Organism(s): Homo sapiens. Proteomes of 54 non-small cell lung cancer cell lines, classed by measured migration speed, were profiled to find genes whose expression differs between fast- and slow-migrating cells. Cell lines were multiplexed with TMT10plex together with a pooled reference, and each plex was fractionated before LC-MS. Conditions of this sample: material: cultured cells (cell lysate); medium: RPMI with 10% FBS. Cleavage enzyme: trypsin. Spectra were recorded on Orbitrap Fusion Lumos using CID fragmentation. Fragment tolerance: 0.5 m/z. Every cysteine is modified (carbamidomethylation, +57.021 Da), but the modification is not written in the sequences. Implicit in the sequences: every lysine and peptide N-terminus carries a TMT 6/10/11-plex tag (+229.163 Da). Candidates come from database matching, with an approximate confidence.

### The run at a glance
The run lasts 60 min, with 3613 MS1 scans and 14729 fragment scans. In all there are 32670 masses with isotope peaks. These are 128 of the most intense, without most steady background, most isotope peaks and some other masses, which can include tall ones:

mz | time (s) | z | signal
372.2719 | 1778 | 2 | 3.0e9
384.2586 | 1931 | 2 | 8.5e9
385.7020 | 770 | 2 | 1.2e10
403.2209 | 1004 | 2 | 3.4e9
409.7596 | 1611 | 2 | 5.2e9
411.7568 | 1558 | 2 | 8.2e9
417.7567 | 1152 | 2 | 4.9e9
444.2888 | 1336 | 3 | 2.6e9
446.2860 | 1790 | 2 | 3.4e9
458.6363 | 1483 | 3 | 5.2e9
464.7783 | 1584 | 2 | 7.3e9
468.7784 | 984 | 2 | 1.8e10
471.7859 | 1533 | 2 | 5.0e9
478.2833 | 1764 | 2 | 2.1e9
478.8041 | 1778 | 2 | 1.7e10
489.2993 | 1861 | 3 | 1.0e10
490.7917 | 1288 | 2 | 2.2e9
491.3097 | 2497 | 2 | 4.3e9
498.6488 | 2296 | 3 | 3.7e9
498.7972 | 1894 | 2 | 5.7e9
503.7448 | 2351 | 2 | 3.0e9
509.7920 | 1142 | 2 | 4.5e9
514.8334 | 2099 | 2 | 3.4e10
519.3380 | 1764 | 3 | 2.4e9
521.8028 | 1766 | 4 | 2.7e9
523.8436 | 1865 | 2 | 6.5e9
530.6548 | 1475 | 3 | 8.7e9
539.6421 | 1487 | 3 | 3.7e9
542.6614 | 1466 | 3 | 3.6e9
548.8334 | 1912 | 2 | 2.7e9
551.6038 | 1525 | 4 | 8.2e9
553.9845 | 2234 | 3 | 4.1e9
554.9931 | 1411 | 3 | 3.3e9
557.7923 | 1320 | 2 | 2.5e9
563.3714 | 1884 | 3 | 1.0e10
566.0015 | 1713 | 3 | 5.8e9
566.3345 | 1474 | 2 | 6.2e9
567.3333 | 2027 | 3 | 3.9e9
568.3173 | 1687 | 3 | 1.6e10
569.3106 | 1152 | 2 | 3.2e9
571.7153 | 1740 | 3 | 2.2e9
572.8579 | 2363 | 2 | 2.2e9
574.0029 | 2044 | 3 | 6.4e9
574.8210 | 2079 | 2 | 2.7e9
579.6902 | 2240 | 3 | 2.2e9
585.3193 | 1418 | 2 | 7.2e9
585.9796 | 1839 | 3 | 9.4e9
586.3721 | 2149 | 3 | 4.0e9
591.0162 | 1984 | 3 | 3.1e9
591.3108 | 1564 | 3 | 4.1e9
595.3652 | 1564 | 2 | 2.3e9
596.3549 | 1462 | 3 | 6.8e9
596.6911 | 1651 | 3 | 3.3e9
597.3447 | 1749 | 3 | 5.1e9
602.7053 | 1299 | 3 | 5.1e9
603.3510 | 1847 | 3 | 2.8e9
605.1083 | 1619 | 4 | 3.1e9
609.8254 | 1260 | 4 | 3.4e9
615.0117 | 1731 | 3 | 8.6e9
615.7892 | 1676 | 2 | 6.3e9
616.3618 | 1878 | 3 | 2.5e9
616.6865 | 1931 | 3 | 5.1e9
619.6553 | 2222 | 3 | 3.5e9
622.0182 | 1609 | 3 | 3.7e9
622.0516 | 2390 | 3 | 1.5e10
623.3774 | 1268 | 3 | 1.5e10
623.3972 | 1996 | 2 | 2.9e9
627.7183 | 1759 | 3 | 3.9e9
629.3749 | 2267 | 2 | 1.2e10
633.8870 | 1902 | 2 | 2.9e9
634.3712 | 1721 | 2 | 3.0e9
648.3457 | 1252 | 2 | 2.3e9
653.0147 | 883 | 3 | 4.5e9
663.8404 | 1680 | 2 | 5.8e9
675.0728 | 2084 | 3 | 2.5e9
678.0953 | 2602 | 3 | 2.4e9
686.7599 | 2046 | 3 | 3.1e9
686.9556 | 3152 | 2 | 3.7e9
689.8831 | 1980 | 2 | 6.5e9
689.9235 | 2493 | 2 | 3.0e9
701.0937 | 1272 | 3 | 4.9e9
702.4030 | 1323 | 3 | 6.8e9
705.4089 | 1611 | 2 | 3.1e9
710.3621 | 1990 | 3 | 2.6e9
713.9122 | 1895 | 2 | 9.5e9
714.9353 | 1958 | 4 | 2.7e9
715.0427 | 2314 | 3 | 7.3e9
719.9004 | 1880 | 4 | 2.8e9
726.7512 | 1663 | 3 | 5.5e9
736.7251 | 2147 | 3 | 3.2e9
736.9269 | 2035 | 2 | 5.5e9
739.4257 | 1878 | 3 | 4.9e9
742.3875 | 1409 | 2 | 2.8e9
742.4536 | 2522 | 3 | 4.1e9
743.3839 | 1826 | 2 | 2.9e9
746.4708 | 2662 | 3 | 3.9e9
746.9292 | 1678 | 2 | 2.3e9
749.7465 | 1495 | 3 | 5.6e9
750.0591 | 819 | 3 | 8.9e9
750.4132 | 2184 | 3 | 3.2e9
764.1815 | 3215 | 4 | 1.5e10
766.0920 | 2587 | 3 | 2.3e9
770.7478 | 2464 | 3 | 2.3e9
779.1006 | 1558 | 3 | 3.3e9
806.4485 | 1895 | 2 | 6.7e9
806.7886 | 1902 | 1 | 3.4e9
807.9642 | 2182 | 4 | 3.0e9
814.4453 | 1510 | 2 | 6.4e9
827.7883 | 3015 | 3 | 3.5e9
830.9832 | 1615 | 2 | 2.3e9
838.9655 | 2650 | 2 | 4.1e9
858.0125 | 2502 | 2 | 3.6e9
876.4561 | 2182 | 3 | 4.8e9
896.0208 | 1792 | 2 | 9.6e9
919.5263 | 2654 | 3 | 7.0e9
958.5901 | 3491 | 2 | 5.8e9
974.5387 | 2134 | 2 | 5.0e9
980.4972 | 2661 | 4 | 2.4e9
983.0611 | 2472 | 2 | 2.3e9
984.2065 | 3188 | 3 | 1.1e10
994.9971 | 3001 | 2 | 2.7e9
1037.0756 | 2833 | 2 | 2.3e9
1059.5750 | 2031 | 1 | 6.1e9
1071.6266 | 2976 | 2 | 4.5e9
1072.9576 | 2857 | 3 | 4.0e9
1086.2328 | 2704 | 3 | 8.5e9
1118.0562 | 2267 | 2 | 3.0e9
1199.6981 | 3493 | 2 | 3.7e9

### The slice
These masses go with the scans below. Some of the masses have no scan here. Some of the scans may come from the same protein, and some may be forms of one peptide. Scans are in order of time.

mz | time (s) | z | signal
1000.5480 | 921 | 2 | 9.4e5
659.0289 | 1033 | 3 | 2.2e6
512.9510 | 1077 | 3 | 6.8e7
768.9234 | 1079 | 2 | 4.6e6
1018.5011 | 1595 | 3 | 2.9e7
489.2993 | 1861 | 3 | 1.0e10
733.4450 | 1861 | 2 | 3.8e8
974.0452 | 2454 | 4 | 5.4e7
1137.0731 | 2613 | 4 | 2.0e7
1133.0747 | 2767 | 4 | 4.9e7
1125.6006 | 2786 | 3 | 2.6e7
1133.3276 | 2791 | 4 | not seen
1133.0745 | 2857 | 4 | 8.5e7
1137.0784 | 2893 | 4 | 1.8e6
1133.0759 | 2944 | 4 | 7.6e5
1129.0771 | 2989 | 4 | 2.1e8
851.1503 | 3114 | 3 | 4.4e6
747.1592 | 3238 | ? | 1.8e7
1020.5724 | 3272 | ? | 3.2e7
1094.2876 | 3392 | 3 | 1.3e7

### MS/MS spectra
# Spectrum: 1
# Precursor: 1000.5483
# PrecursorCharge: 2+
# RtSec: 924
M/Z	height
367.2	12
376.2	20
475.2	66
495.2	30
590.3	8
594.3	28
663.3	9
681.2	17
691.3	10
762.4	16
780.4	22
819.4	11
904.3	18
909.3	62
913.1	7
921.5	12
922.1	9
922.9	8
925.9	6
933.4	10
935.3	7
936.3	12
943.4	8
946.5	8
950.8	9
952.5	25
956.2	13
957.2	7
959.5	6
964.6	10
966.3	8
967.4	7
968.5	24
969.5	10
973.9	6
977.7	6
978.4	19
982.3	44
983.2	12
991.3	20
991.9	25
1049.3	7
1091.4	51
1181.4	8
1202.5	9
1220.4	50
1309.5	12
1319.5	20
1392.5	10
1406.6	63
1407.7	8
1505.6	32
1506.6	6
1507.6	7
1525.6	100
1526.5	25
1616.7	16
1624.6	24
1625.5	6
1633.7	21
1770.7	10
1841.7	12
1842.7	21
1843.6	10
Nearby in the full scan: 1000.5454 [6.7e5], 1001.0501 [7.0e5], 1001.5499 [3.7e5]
Ions assigned:
mz,ion
376.2,y_1
475.2,y_2
590.3,y_3
691.3,y_4
819.4,y_5
933.4,y_6
1091.4,y_8
1220.4,y_9
1319.5,y_10
1406.6,y_11
1505.6,y_12
1633.7,y_13
367.2,b_1
495.2,b_2
594.3,b_3
681.2,b_4
780.4,b_5
909.3,b_6
966.3,b_7
1181.4,b_9
1309.5,b_10
1525.6,b_12
1624.6,b_13
1202.5,y_9-H2O
1616.7,y_13-NH3
663.3,b_4-H2O
762.4,b_5-H2O
1049.3,b_8-H2O
1392.5,b_11-H2O
1507.6,b_12-H2O
991.3,precursor-H2O²⁺
1407.7,y_11 M+1
1506.6,y_12 M+1
1526.5,b_12 M+1
1625.5,b_13 M+1
Rank 1: HQVSVEGTNQTDVK 0.99
Source protein: Mediator of DNA damage checkpoint protein 1 (MDC1, Q14676)

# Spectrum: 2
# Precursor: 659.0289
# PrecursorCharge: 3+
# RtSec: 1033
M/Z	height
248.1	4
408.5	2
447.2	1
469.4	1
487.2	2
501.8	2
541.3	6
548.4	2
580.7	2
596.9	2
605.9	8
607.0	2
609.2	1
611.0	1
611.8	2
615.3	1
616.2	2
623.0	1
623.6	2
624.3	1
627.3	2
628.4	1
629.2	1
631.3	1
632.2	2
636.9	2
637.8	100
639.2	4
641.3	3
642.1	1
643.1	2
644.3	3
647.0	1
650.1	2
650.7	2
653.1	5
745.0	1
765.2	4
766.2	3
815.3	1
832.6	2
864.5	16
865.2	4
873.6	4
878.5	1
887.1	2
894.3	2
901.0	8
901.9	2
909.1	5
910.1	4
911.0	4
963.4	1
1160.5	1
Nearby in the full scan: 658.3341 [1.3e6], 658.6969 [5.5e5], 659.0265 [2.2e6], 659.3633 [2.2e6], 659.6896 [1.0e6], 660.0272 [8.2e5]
Ions assigned:
mz,ion
548.4,y_3
873.6,b_6
765.2,b_13²⁺
653.1,precursor-H2O³⁺
Rank 1: M(ox)GRPEGEGTPGLTAK 0.90
Source protein: Protein Hook homolog 2 (HOOK2, Q96ED9)

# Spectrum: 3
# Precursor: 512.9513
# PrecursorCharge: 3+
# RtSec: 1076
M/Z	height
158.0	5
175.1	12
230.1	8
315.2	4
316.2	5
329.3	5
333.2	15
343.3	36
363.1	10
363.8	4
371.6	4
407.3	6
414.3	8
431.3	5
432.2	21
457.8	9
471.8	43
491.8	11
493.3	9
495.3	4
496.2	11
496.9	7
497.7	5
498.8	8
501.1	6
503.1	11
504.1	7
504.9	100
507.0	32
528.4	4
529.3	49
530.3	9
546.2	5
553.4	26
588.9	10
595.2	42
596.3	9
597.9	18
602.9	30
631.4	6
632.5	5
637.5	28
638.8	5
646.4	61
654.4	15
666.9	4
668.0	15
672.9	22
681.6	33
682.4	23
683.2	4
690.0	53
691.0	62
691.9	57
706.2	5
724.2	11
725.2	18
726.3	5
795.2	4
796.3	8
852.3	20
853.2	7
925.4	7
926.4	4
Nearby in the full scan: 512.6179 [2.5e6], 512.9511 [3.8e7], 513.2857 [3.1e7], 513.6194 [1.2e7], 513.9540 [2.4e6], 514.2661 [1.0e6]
Ions assigned:
mz,ion
175.1,y_1
333.2,y_3
432.2,y_4
595.2,y_5
724.2,y_6
852.3,y_8
504.9,y_9²⁺
597.9,y_11²⁺
343.3,b_1
414.3,b_2
529.3,b_3
407.3,b_6²⁺
471.8,b_7²⁺
602.9,b_9²⁺
646.4,b_10²⁺
681.6,b_11²⁺
316.2,y_3-NH3
588.9,y_11-H2O²⁺
637.5,b_10-H2O²⁺
672.9,b_11-H2O²⁺
496.2,y_9-NH3²⁺ or y_9-H2O²⁺
553.4,b_8²⁺ or y_10-H2O²⁺
507.0,precursor-H2O³⁺
530.3,b_3 M+1
596.3,y_5 M+1
853.2,y_8 M+1
Rank 1: IADRGAEYVSAR 0.99
Source protein: Splicing factor 3B subunit 1 (SF3B1, O75533)

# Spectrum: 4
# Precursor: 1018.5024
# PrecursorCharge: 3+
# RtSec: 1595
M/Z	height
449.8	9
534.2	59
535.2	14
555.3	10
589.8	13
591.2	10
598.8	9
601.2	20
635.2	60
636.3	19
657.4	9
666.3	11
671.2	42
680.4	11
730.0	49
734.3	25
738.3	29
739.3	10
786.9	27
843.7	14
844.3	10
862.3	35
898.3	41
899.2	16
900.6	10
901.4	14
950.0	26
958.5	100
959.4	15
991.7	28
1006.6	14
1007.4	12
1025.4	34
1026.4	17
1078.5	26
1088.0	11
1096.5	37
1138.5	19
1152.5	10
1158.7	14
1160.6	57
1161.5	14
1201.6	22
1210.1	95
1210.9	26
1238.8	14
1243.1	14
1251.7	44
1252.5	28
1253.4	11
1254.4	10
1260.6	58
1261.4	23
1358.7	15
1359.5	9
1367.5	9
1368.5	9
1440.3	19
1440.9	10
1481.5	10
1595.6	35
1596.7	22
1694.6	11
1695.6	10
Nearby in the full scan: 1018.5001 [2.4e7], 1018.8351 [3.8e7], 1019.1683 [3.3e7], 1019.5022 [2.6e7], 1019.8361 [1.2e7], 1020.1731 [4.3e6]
Ions assigned:
mz,ion
534.2,y_4
635.2,y_5
734.3,y_6
862.3,y_7
1025.4,y_8
1138.5,y_9
1367.5,y_11
1481.5,y_12
1595.6,y_13
1694.6,y_14
1078.5,y_18²⁺
1158.7,y_19²⁺
601.2,b_4
738.3,b_5
898.3,b_6
449.8,b_6²⁺
555.3,b_8²⁺
598.8,b_9²⁺
680.4,b_10²⁺
730.0,b_11²⁺
786.9,b_12²⁺
843.7,b_13²⁺
901.4,b_14²⁺
958.5,b_15²⁺
1096.5,b_17²⁺
1160.6,b_18²⁺
1210.1,b_19²⁺
1260.6,b_20²⁺
1358.7,b_22²⁺
1440.3,b_23²⁺
1251.7,b_20-H2O²⁺
535.2,y_4 M+1
636.3,y_5 M+1
739.3,b_5 M+1
899.2,b_6 M+1
1026.4,y_8 M+1
1368.5,y_11 M+1
1596.7,y_13 M+1
1695.6,y_14 M+1
Rank 1: QATAHCPNSYVNNNDIYQVTPVYR 0.99
Source protein: Tubulointerstitial nephritis antigen-like (TINAGL1, Q9GZM7)

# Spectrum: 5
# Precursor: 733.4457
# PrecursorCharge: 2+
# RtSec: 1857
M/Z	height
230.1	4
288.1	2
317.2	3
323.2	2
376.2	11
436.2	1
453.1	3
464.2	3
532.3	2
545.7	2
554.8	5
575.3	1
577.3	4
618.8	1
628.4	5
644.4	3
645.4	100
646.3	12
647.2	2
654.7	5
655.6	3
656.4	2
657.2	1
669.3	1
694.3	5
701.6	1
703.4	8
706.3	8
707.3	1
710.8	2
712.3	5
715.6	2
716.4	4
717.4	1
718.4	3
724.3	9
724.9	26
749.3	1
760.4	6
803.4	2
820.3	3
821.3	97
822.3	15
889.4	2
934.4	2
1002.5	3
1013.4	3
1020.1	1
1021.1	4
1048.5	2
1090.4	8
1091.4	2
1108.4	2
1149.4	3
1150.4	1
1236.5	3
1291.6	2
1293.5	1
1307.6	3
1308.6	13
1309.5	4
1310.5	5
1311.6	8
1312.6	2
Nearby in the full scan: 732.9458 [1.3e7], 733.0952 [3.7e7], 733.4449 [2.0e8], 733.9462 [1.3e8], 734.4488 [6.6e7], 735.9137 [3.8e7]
Ions assigned:
mz,ion
376.2,y_1
532.3,y_2
645.4,y_3
760.4,y_4
889.4,y_5
1002.5,y_6
1149.4,y_7
317.2,b_1
464.2,b_2
577.3,b_3
706.3,b_4
821.3,b_5
1090.4,b_7
628.4,y_3-NH3
803.4,b_5-H2O
436.2,a_2
724.3,precursor-H2O²⁺
646.3,y_3 M+1
707.3,b_4 M+1
822.3,b_5 M+1
1091.4,b_7 M+1
1150.4,y_7 M+1
Rank 1: SFLEDIRK 0.99
Source protein: 6-phosphogluconate dehydrogenase, decarboxylating (PGD, P52209)

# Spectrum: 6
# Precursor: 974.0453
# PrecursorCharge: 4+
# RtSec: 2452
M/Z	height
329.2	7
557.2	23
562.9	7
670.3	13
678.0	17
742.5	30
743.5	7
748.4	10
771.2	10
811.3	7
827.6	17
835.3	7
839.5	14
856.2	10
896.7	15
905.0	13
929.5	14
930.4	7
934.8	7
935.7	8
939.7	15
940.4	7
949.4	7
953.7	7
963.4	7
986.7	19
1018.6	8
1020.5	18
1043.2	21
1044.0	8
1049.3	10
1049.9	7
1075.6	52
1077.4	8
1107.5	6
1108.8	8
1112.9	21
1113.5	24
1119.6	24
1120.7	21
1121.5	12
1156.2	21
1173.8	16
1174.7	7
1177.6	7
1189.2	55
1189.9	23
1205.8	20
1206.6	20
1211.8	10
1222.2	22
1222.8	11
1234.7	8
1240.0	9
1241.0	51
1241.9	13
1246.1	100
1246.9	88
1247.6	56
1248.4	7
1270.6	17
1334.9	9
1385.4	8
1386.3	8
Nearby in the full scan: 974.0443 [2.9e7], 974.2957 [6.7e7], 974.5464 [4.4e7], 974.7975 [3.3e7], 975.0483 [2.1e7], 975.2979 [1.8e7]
Ions assigned:
mz,ion
748.4,y_6
835.3,y_7
949.4,y_8
1077.4,y_9
839.5,y_13²⁺
905.0,y_14²⁺
1018.6,y_16²⁺
1205.8,y_20²⁺
1270.6,y_21²⁺
1334.9,y_22²⁺
1385.4,y_23²⁺
1075.6,y_25³⁺
1156.2,y_27³⁺
1189.2,y_28³⁺
329.2,b_1
557.2,b_3
670.3,b_4
562.9,b_6²⁺
678.0,b_8²⁺
742.5,b_9²⁺
771.2,b_10²⁺
827.6,b_11²⁺
856.2,b_12²⁺
929.5,b_13²⁺
986.7,b_14²⁺
1108.8,b_16²⁺
939.7,b_20³⁺
1020.5,b_22³⁺
1049.3,b_23³⁺
1119.6,b_25³⁺
1173.8,b_26³⁺
1043.2,b_15²⁺ or y_24³⁺
Rank 1: VVELPKTEEGLGFNIMGGKEQNSPIYISR 0.99
Source protein: Protein lin-7 homolog C (LIN7C, Q9NUP9)

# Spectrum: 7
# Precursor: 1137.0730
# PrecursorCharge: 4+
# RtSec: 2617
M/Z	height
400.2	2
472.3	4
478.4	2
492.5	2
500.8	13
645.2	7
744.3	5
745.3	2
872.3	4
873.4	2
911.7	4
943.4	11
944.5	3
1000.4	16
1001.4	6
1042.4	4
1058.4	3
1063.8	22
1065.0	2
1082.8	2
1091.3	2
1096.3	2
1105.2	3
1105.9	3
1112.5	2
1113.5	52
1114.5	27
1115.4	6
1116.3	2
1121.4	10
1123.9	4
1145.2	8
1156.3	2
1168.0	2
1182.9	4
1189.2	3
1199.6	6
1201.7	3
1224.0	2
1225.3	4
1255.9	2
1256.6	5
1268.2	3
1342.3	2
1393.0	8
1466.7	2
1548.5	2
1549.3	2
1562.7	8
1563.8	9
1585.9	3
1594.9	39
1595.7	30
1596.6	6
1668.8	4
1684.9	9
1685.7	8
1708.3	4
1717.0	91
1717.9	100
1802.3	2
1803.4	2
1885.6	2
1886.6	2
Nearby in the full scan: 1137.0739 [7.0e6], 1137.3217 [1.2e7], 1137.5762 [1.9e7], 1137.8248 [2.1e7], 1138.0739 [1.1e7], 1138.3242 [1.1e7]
Ions assigned:
mz,ion
1199.6,y_20²⁺
1256.6,y_21²⁺
1342.3,y_23²⁺
1393.0,y_24²⁺
1594.9,y_27²⁺
1063.8,y_27³⁺
1717.0,y_29²⁺
400.2,b_2
645.2,b_5
744.3,b_6
872.3,b_7
943.4,b_8
1000.4,b_9
500.8,b_9²⁺
1113.5,b_10
745.3,b_6 M+1
873.4,b_7 M+1
944.5,b_8 M+1
1001.4,b_9 M+1
1114.5,b_10 M+1
Rank 1: AVSTGVQAGIPM(ox)PCFTTALSFYDGYRHEM(ox)LPASLIQAQR 0.98
Source protein: 6-phosphogluconate dehydrogenase, decarboxylating (PGD, P52209)

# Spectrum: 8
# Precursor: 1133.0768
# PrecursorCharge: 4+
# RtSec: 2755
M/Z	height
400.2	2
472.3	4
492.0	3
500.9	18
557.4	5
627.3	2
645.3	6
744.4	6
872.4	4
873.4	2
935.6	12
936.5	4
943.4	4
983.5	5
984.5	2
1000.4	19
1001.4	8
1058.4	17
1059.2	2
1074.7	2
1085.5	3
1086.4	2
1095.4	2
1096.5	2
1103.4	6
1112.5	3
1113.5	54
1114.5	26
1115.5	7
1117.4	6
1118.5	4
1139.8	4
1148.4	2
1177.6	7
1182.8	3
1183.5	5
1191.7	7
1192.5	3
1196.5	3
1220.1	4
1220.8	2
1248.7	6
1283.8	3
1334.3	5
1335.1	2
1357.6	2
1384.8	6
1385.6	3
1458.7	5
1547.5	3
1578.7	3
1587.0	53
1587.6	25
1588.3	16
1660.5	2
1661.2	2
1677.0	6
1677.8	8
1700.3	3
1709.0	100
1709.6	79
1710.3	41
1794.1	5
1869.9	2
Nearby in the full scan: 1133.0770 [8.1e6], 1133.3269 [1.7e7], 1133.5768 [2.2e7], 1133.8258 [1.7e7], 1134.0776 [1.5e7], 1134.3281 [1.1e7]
Against scan 7, the neutral mass is about 15.98 Da lighter. Recurring here: that scan's b_2, b_5, b_6, b_7, b_8, b_9, b_9²⁺ and b_10. Shifted by that mass, divided by the ion's charge: that scan's y_23²⁺ to 1334.3, y_24²⁺ to 1384.8, y_27²⁺ to 1587.0, y_29²⁺ to 1709.0.
Ions assigned:
mz,ion
1869.9,y_16
935.6,y_16²⁺
1283.8,y_22²⁺
1334.3,y_23²⁺
1384.8,y_24²⁺
1587.0,y_27²⁺
1660.5,y_28²⁺
1709.0,y_29²⁺
400.2,b_2
645.3,b_5
744.4,b_6
872.4,b_7
943.4,b_8
1000.4,b_9
500.9,b_9²⁺
1113.5,b_10
1357.6,b_12
1587.6,b_27²⁺
627.3,b_5-H2O
1058.4,y_27³⁺ or b_27³⁺
873.4,b_7 M+1
1001.4,b_9 M+1
1114.5,b_10 M+1
Rank 1: AVSTGVQAGIPM(ox)PCFTTALSFYDGYRHEMLPASLIQAQR 0.98
Source protein: 6-phosphogluconate dehydrogenase, decarboxylating (PGD, P52209)

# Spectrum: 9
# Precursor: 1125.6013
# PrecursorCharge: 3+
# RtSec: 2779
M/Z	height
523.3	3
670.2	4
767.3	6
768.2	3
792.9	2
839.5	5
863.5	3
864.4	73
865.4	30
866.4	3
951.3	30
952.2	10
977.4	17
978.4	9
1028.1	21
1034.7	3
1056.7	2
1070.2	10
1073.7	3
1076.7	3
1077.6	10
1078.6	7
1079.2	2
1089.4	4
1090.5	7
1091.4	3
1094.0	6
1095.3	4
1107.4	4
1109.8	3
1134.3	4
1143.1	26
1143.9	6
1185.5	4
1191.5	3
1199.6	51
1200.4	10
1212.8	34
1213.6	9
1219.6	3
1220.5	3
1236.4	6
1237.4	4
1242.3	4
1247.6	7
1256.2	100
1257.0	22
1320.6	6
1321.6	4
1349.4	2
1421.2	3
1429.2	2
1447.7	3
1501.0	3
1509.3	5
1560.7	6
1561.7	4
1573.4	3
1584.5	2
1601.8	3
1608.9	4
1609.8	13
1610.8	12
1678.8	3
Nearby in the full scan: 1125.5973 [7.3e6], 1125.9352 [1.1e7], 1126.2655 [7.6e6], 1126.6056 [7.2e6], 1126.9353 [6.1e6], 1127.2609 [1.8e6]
Ions assigned:
mz,ion
523.3,y_2
670.2,y_3
767.3,y_4
864.4,y_5
1090.5,y_7
1219.6,y_8
839.5,y_10²⁺
1034.7,y_13²⁺
1070.2,y_14²⁺
1212.8,y_17²⁺
1349.4,y_20²⁺
1429.2,y_21²⁺
1509.3,y_22²⁺
951.3,b_6
1107.4,b_8
1236.4,b_9
1584.5,b_12
1028.1,b_14²⁺
1143.1,b_16²⁺
1199.6,b_17²⁺
1256.2,b_18²⁺
1089.4,b_8-H2O
977.4,y_6 or y_12²⁺
768.2,y_4 M+1
865.4,y_5 M+1
952.2,b_6 M+1
1091.4,y_7 M+1
1220.5,y_8 M+1
1237.4,b_9 M+1
Rank 1: QCCGTDGVEANYIKTEILPPFFK 0.99
Source protein: Splicing factor 3B subunit 1 (SF3B1, O75533)

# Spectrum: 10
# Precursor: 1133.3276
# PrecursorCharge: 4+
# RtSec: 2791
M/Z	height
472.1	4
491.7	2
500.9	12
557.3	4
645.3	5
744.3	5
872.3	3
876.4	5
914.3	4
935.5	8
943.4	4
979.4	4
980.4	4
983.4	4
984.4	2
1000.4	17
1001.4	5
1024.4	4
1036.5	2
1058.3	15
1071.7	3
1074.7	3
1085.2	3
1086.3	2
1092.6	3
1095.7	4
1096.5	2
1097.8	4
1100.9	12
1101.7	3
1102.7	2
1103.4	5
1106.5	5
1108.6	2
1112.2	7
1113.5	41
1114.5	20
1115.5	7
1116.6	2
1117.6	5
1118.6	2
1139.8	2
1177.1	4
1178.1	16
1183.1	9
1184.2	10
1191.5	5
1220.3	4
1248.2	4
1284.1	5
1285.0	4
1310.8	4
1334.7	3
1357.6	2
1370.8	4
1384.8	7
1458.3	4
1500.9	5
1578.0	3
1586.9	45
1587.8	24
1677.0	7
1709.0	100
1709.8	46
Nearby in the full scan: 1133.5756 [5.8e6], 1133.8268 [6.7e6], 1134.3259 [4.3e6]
Ions assigned:
mz,ion
935.5,y_16²⁺
1248.2,y_21²⁺
1384.8,y_24²⁺
1458.3,y_25²⁺
1586.9,y_27²⁺
1058.3,y_27³⁺
1709.0,y_29²⁺
645.3,b_5
744.3,b_6
872.3,b_7
943.4,b_8
1000.4,b_9
500.9,b_9²⁺
1113.5,b_10
1357.6,b_12
1001.4,b_9 M+1
1114.5,b_10 M+1
Rank 1: AVSTGVQAGIPM(ox)PCFTTALSFYDGYRHEMLPASLIQAQR as its M+1 isotope 0.80; or AVSTGVQAGIP(ox)MPCFTTALSFYDGYRHEMLPASLIQAQR as its M+1 isotope 0.05
Source protein: 6-phosphogluconate dehydrogenase, decarboxylating (PGD, P52209)

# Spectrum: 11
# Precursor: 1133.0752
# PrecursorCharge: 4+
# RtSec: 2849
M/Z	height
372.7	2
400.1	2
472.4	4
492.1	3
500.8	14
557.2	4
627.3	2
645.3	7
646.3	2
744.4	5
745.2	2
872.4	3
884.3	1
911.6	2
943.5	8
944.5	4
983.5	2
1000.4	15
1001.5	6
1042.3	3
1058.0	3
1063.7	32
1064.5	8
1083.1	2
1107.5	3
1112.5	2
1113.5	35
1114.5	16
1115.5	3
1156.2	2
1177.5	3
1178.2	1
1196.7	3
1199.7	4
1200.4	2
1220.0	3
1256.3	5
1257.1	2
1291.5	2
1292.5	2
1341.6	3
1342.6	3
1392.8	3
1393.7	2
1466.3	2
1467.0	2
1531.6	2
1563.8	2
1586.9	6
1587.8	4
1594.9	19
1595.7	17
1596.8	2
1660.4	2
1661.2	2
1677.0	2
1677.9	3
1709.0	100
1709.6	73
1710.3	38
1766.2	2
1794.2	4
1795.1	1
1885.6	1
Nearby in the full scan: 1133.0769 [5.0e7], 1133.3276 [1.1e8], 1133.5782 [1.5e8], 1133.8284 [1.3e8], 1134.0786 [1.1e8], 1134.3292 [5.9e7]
Same precursor as scan 8, but 2 min later. A modification may sit on another residue here, which would move the fragments between the two sites. The peaks in common include scan 8's b_6, b_7, b_8, b_9, b_9²⁺, b_10, y_28²⁺ and y_29²⁺.
Ions assigned:
mz,ion
492.1,y_9²⁺
1156.2,y_19²⁺
1199.7,y_20²⁺
1392.8,y_24²⁺
1594.9,y_27²⁺
1063.7,y_27³⁺
1660.4,y_28²⁺
1709.0,y_29²⁺
1220.0,y_32³⁺
400.1,b_2
645.3,b_5
744.4,b_6
872.4,b_7
943.5,b_8
1000.4,b_9
500.8,b_9²⁺
1113.5,b_10
557.2,b_10²⁺
1341.6,b_12
646.3,b_5 M+1
745.2,b_6 M+1
944.5,b_8 M+1
1001.5,b_9 M+1
1114.5,b_10 M+1
1342.6,b_12 M+1
Rank 1: AVSTGVQAGIPMPCFTTALSFYDGYRHEM(ox)LPASLIQAQR 0.98
Source protein: 6-phosphogluconate dehydrogenase, decarboxylating (PGD, P52209)

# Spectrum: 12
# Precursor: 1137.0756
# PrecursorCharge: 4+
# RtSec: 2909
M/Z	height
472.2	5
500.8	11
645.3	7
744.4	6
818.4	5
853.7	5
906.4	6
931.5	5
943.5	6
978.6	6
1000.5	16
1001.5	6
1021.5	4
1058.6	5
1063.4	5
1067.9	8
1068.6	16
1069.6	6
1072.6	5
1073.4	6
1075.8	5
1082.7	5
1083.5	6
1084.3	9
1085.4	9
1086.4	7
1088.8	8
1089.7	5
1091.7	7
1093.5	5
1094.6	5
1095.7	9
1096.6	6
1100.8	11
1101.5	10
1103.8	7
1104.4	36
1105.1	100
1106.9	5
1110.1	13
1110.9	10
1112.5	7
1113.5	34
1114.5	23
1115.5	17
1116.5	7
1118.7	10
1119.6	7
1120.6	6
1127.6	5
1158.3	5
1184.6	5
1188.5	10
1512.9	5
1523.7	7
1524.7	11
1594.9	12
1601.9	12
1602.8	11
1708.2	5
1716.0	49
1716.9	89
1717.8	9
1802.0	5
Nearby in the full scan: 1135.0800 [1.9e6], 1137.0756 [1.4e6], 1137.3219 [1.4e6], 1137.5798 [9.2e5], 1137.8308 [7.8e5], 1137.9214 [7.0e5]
The same precursor as scan 7, but 5 min later. Recurring here: scan 7's b_5, b_6, b_8, b_9, b_9²⁺, b_10, y_27²⁺ and y_29²⁺.
Ions assigned:
mz,ion
1082.7,y_18²⁺
1594.9,y_27²⁺
1716.9,y_29²⁺
1802.0,y_31²⁺
645.3,b_5
744.4,b_6
943.5,b_8
1000.5,b_9
500.8,b_9²⁺
1113.5,b_10
1101.5,b_28³⁺
1188.5,b_30³⁺
1095.7,b_10-H2O
1001.5,b_9 M+1
1114.5,b_10 M+1
Rank 1: AVSTGVQAGIPM(ox)PCFTTALSFYDGYRHEM(ox)LPASLIQAQR 0.90
Source protein: 6-phosphogluconate dehydrogenase, decarboxylating (PGD, P52209)

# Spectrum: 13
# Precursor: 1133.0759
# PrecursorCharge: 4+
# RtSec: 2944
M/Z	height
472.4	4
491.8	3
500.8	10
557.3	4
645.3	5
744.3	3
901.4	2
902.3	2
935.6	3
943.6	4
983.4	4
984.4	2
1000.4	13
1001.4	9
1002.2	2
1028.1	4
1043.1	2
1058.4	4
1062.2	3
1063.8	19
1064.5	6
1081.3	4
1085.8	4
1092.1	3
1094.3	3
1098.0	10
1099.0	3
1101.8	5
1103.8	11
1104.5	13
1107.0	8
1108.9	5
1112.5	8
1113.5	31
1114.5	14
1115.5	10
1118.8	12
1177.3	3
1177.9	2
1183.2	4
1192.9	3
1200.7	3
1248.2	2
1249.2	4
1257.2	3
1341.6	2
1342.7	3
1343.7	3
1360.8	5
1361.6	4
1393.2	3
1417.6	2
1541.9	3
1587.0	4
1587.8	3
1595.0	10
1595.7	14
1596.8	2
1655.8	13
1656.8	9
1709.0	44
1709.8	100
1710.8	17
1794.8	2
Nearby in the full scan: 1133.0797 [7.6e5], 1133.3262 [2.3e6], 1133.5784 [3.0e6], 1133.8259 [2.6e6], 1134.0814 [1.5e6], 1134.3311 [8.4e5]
The same precursor as scan 11, but 2 min later. Recurring here: that scan's b_6, b_9, b_9²⁺, b_10, b_12, y_27²⁺, y_27³⁺ and y_29²⁺.
Ions assigned:
mz,ion
1595.0,y_27²⁺
1063.8,y_27³⁺
1709.0,y_29²⁺
645.3,b_5
744.3,b_6
1000.4,b_9
500.8,b_9²⁺
1113.5,b_10
1341.6,b_12
1001.4,b_9 M+1
1114.5,b_10 M+1
Rank 1: AVSTGVQAGIPMPCFTTALSFYDGYRHEM(ox)LPASLIQAQR 0.55; or AVSTGVQAGIPM(ox)PCFTTALSFYDGYRHEMLPASLIQAQR 0.30
Source protein: 6-phosphogluconate dehydrogenase, decarboxylating (PGD, P52209)

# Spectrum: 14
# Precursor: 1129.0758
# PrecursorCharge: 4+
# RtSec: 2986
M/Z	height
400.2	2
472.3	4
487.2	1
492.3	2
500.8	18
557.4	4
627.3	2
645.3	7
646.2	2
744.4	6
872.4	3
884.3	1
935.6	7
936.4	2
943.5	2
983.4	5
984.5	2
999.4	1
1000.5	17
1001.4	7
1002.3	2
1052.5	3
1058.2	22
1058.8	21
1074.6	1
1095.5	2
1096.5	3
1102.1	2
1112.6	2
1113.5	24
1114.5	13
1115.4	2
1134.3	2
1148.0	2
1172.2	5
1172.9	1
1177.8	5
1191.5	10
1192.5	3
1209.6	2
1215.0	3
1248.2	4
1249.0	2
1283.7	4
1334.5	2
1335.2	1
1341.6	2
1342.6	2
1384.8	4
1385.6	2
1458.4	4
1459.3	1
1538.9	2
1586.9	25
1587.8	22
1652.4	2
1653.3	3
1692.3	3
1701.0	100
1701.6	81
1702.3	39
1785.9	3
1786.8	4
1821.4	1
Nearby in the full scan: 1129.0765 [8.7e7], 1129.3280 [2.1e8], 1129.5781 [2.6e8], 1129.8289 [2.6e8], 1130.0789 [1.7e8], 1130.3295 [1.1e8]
Against scan 11, the neutral mass is about 16.00 Da lighter. The peaks in common include scan 11's b_6, b_7, b_8, b_9, b_9²⁺, b_10, b_12 and y_9²⁺. Moved by the same mass, divided by the ion's charge: that scan's y_20²⁺ to 1191.5, y_24²⁺ to 1384.8, y_27²⁺ to 1586.9, y_29²⁺ to 1701.0.
Ions assigned:
mz,ion
492.3,y_9²⁺
935.6,y_16²⁺
1191.5,y_20²⁺
1248.2,y_21²⁺
1283.7,y_22²⁺
1384.8,y_24²⁺
1458.4,y_25²⁺
1586.9,y_27²⁺
1701.0,y_29²⁺
1785.9,y_31²⁺
400.2,b_2
487.2,b_3
645.3,b_5
744.4,b_6
872.4,b_7
943.5,b_8
1000.5,b_9
500.8,b_9²⁺
1113.5,b_10
1341.6,b_12
1209.6,y_11-H2O
627.3,b_5-H2O
646.2,b_5 M+1
1001.4,b_9 M+1
1114.5,b_10 M+1
1342.6,b_12 M+1
Rank 1: AVSTGVQAGIPMPCFTTALSFYDGYRHEMLPASLIQAQR 0.99
Source protein: 6-phosphogluconate dehydrogenase, decarboxylating (PGD, P52209)

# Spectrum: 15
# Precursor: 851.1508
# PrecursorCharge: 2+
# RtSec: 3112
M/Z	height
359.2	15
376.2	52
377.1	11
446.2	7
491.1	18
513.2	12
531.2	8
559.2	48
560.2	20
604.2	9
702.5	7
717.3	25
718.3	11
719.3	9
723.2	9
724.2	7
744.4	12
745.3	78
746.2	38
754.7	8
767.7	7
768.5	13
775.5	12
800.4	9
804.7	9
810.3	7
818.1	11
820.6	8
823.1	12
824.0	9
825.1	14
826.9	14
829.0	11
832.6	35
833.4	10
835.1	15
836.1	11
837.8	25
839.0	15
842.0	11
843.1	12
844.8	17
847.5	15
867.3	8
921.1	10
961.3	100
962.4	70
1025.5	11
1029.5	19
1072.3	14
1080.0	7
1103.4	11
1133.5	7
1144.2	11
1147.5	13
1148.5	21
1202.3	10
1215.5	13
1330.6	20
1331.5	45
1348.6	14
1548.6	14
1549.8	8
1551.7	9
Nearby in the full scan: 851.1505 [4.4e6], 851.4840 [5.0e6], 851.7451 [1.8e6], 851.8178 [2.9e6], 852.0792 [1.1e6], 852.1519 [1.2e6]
Ions assigned: no assignments
Rank 1: unassigned

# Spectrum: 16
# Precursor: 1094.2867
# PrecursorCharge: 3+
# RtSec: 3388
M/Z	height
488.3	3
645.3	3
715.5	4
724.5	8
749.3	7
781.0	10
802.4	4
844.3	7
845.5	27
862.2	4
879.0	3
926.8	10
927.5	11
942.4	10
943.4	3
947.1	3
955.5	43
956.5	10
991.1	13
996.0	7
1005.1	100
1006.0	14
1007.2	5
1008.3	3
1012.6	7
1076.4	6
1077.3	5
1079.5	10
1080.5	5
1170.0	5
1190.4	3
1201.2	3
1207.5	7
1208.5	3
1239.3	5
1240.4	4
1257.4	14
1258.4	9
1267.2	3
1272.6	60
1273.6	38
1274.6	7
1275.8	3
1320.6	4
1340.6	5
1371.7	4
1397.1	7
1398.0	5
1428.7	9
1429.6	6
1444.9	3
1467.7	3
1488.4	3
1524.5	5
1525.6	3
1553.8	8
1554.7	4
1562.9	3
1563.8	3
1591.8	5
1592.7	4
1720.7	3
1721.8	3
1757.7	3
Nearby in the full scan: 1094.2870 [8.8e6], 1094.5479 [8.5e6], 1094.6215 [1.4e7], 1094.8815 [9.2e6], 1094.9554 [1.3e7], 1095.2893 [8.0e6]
Ions assigned: no assignments
Rank 1: no reliable match

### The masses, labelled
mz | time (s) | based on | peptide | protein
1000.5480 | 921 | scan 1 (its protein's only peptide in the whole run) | HQVSVEGTNQTDVK | MDC1 (rests on one peptide)
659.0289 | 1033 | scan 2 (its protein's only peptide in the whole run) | M(ox)GRPEGEGTPGLTAK | HOOK2 (rests on one peptide)
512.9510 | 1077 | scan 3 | IADRGAEYVSAR | SF3B1
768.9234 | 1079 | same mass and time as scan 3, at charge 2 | IADRGAEYVSAR | SF3B1
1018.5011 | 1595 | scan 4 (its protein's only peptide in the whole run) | QATAHCPNSYVNNNDIYQVTPVYR | TINAGL1 (rests on one peptide)
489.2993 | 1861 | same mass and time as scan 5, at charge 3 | SFLEDIRK | PGD
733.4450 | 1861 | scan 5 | SFLEDIRK | PGD
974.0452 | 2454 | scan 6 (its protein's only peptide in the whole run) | VVELPKTEEGLGFNIMGGKEQNSPIYISR | LIN7C (rests on one peptide)
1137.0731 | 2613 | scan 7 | AVSTGVQAGIPM(ox)PCFTTALSFYDGYRHEM(ox)LPASLIQAQR | PGD
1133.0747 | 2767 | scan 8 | AVSTGVQAGIPM(ox)PCFTTALSFYDGYRHEMLPASLIQAQR | PGD
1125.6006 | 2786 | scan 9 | QCCGTDGVEANYIKTEILPPFFK | SF3B1
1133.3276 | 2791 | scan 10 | AVSTGVQAGIPM(ox)PCFTTALSFYDGYRHEMLPASLIQAQR as its M+1 isotope (site uncertain) | PGD
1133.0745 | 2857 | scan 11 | AVSTGVQAGIPMPCFTTALSFYDGYRHEM(ox)LPASLIQAQR | PGD
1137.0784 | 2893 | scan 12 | AVSTGVQAGIPM(ox)PCFTTALSFYDGYRHEM(ox)LPASLIQAQR | PGD
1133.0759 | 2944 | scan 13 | AVSTGVQAGIPMPCFTTALSFYDGYRHEM(ox)LPASLIQAQR (site uncertain) | PGD
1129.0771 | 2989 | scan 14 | AVSTGVQAGIPMPCFTTALSFYDGYRHEMLPASLIQAQR | PGD
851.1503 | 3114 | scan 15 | unlabelled | -
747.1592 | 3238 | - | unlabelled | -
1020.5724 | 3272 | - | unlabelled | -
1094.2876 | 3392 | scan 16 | unlabelled | -

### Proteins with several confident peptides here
- Scans 3 and 9: 2 peptides of Splicing factor 3B subunit 1 (SF3B1, O75533). These scans cover residues 794-816 and 1042-1053 of its 1304 residues.
- Scans 5, 7, 8, 10, 11, 12, 13 and 14: 2 peptides of 6-phosphogluconate dehydrogenase, decarboxylating (PGD, P52209). These scans cover residues 318-325 and 409-447 of its 483 residues.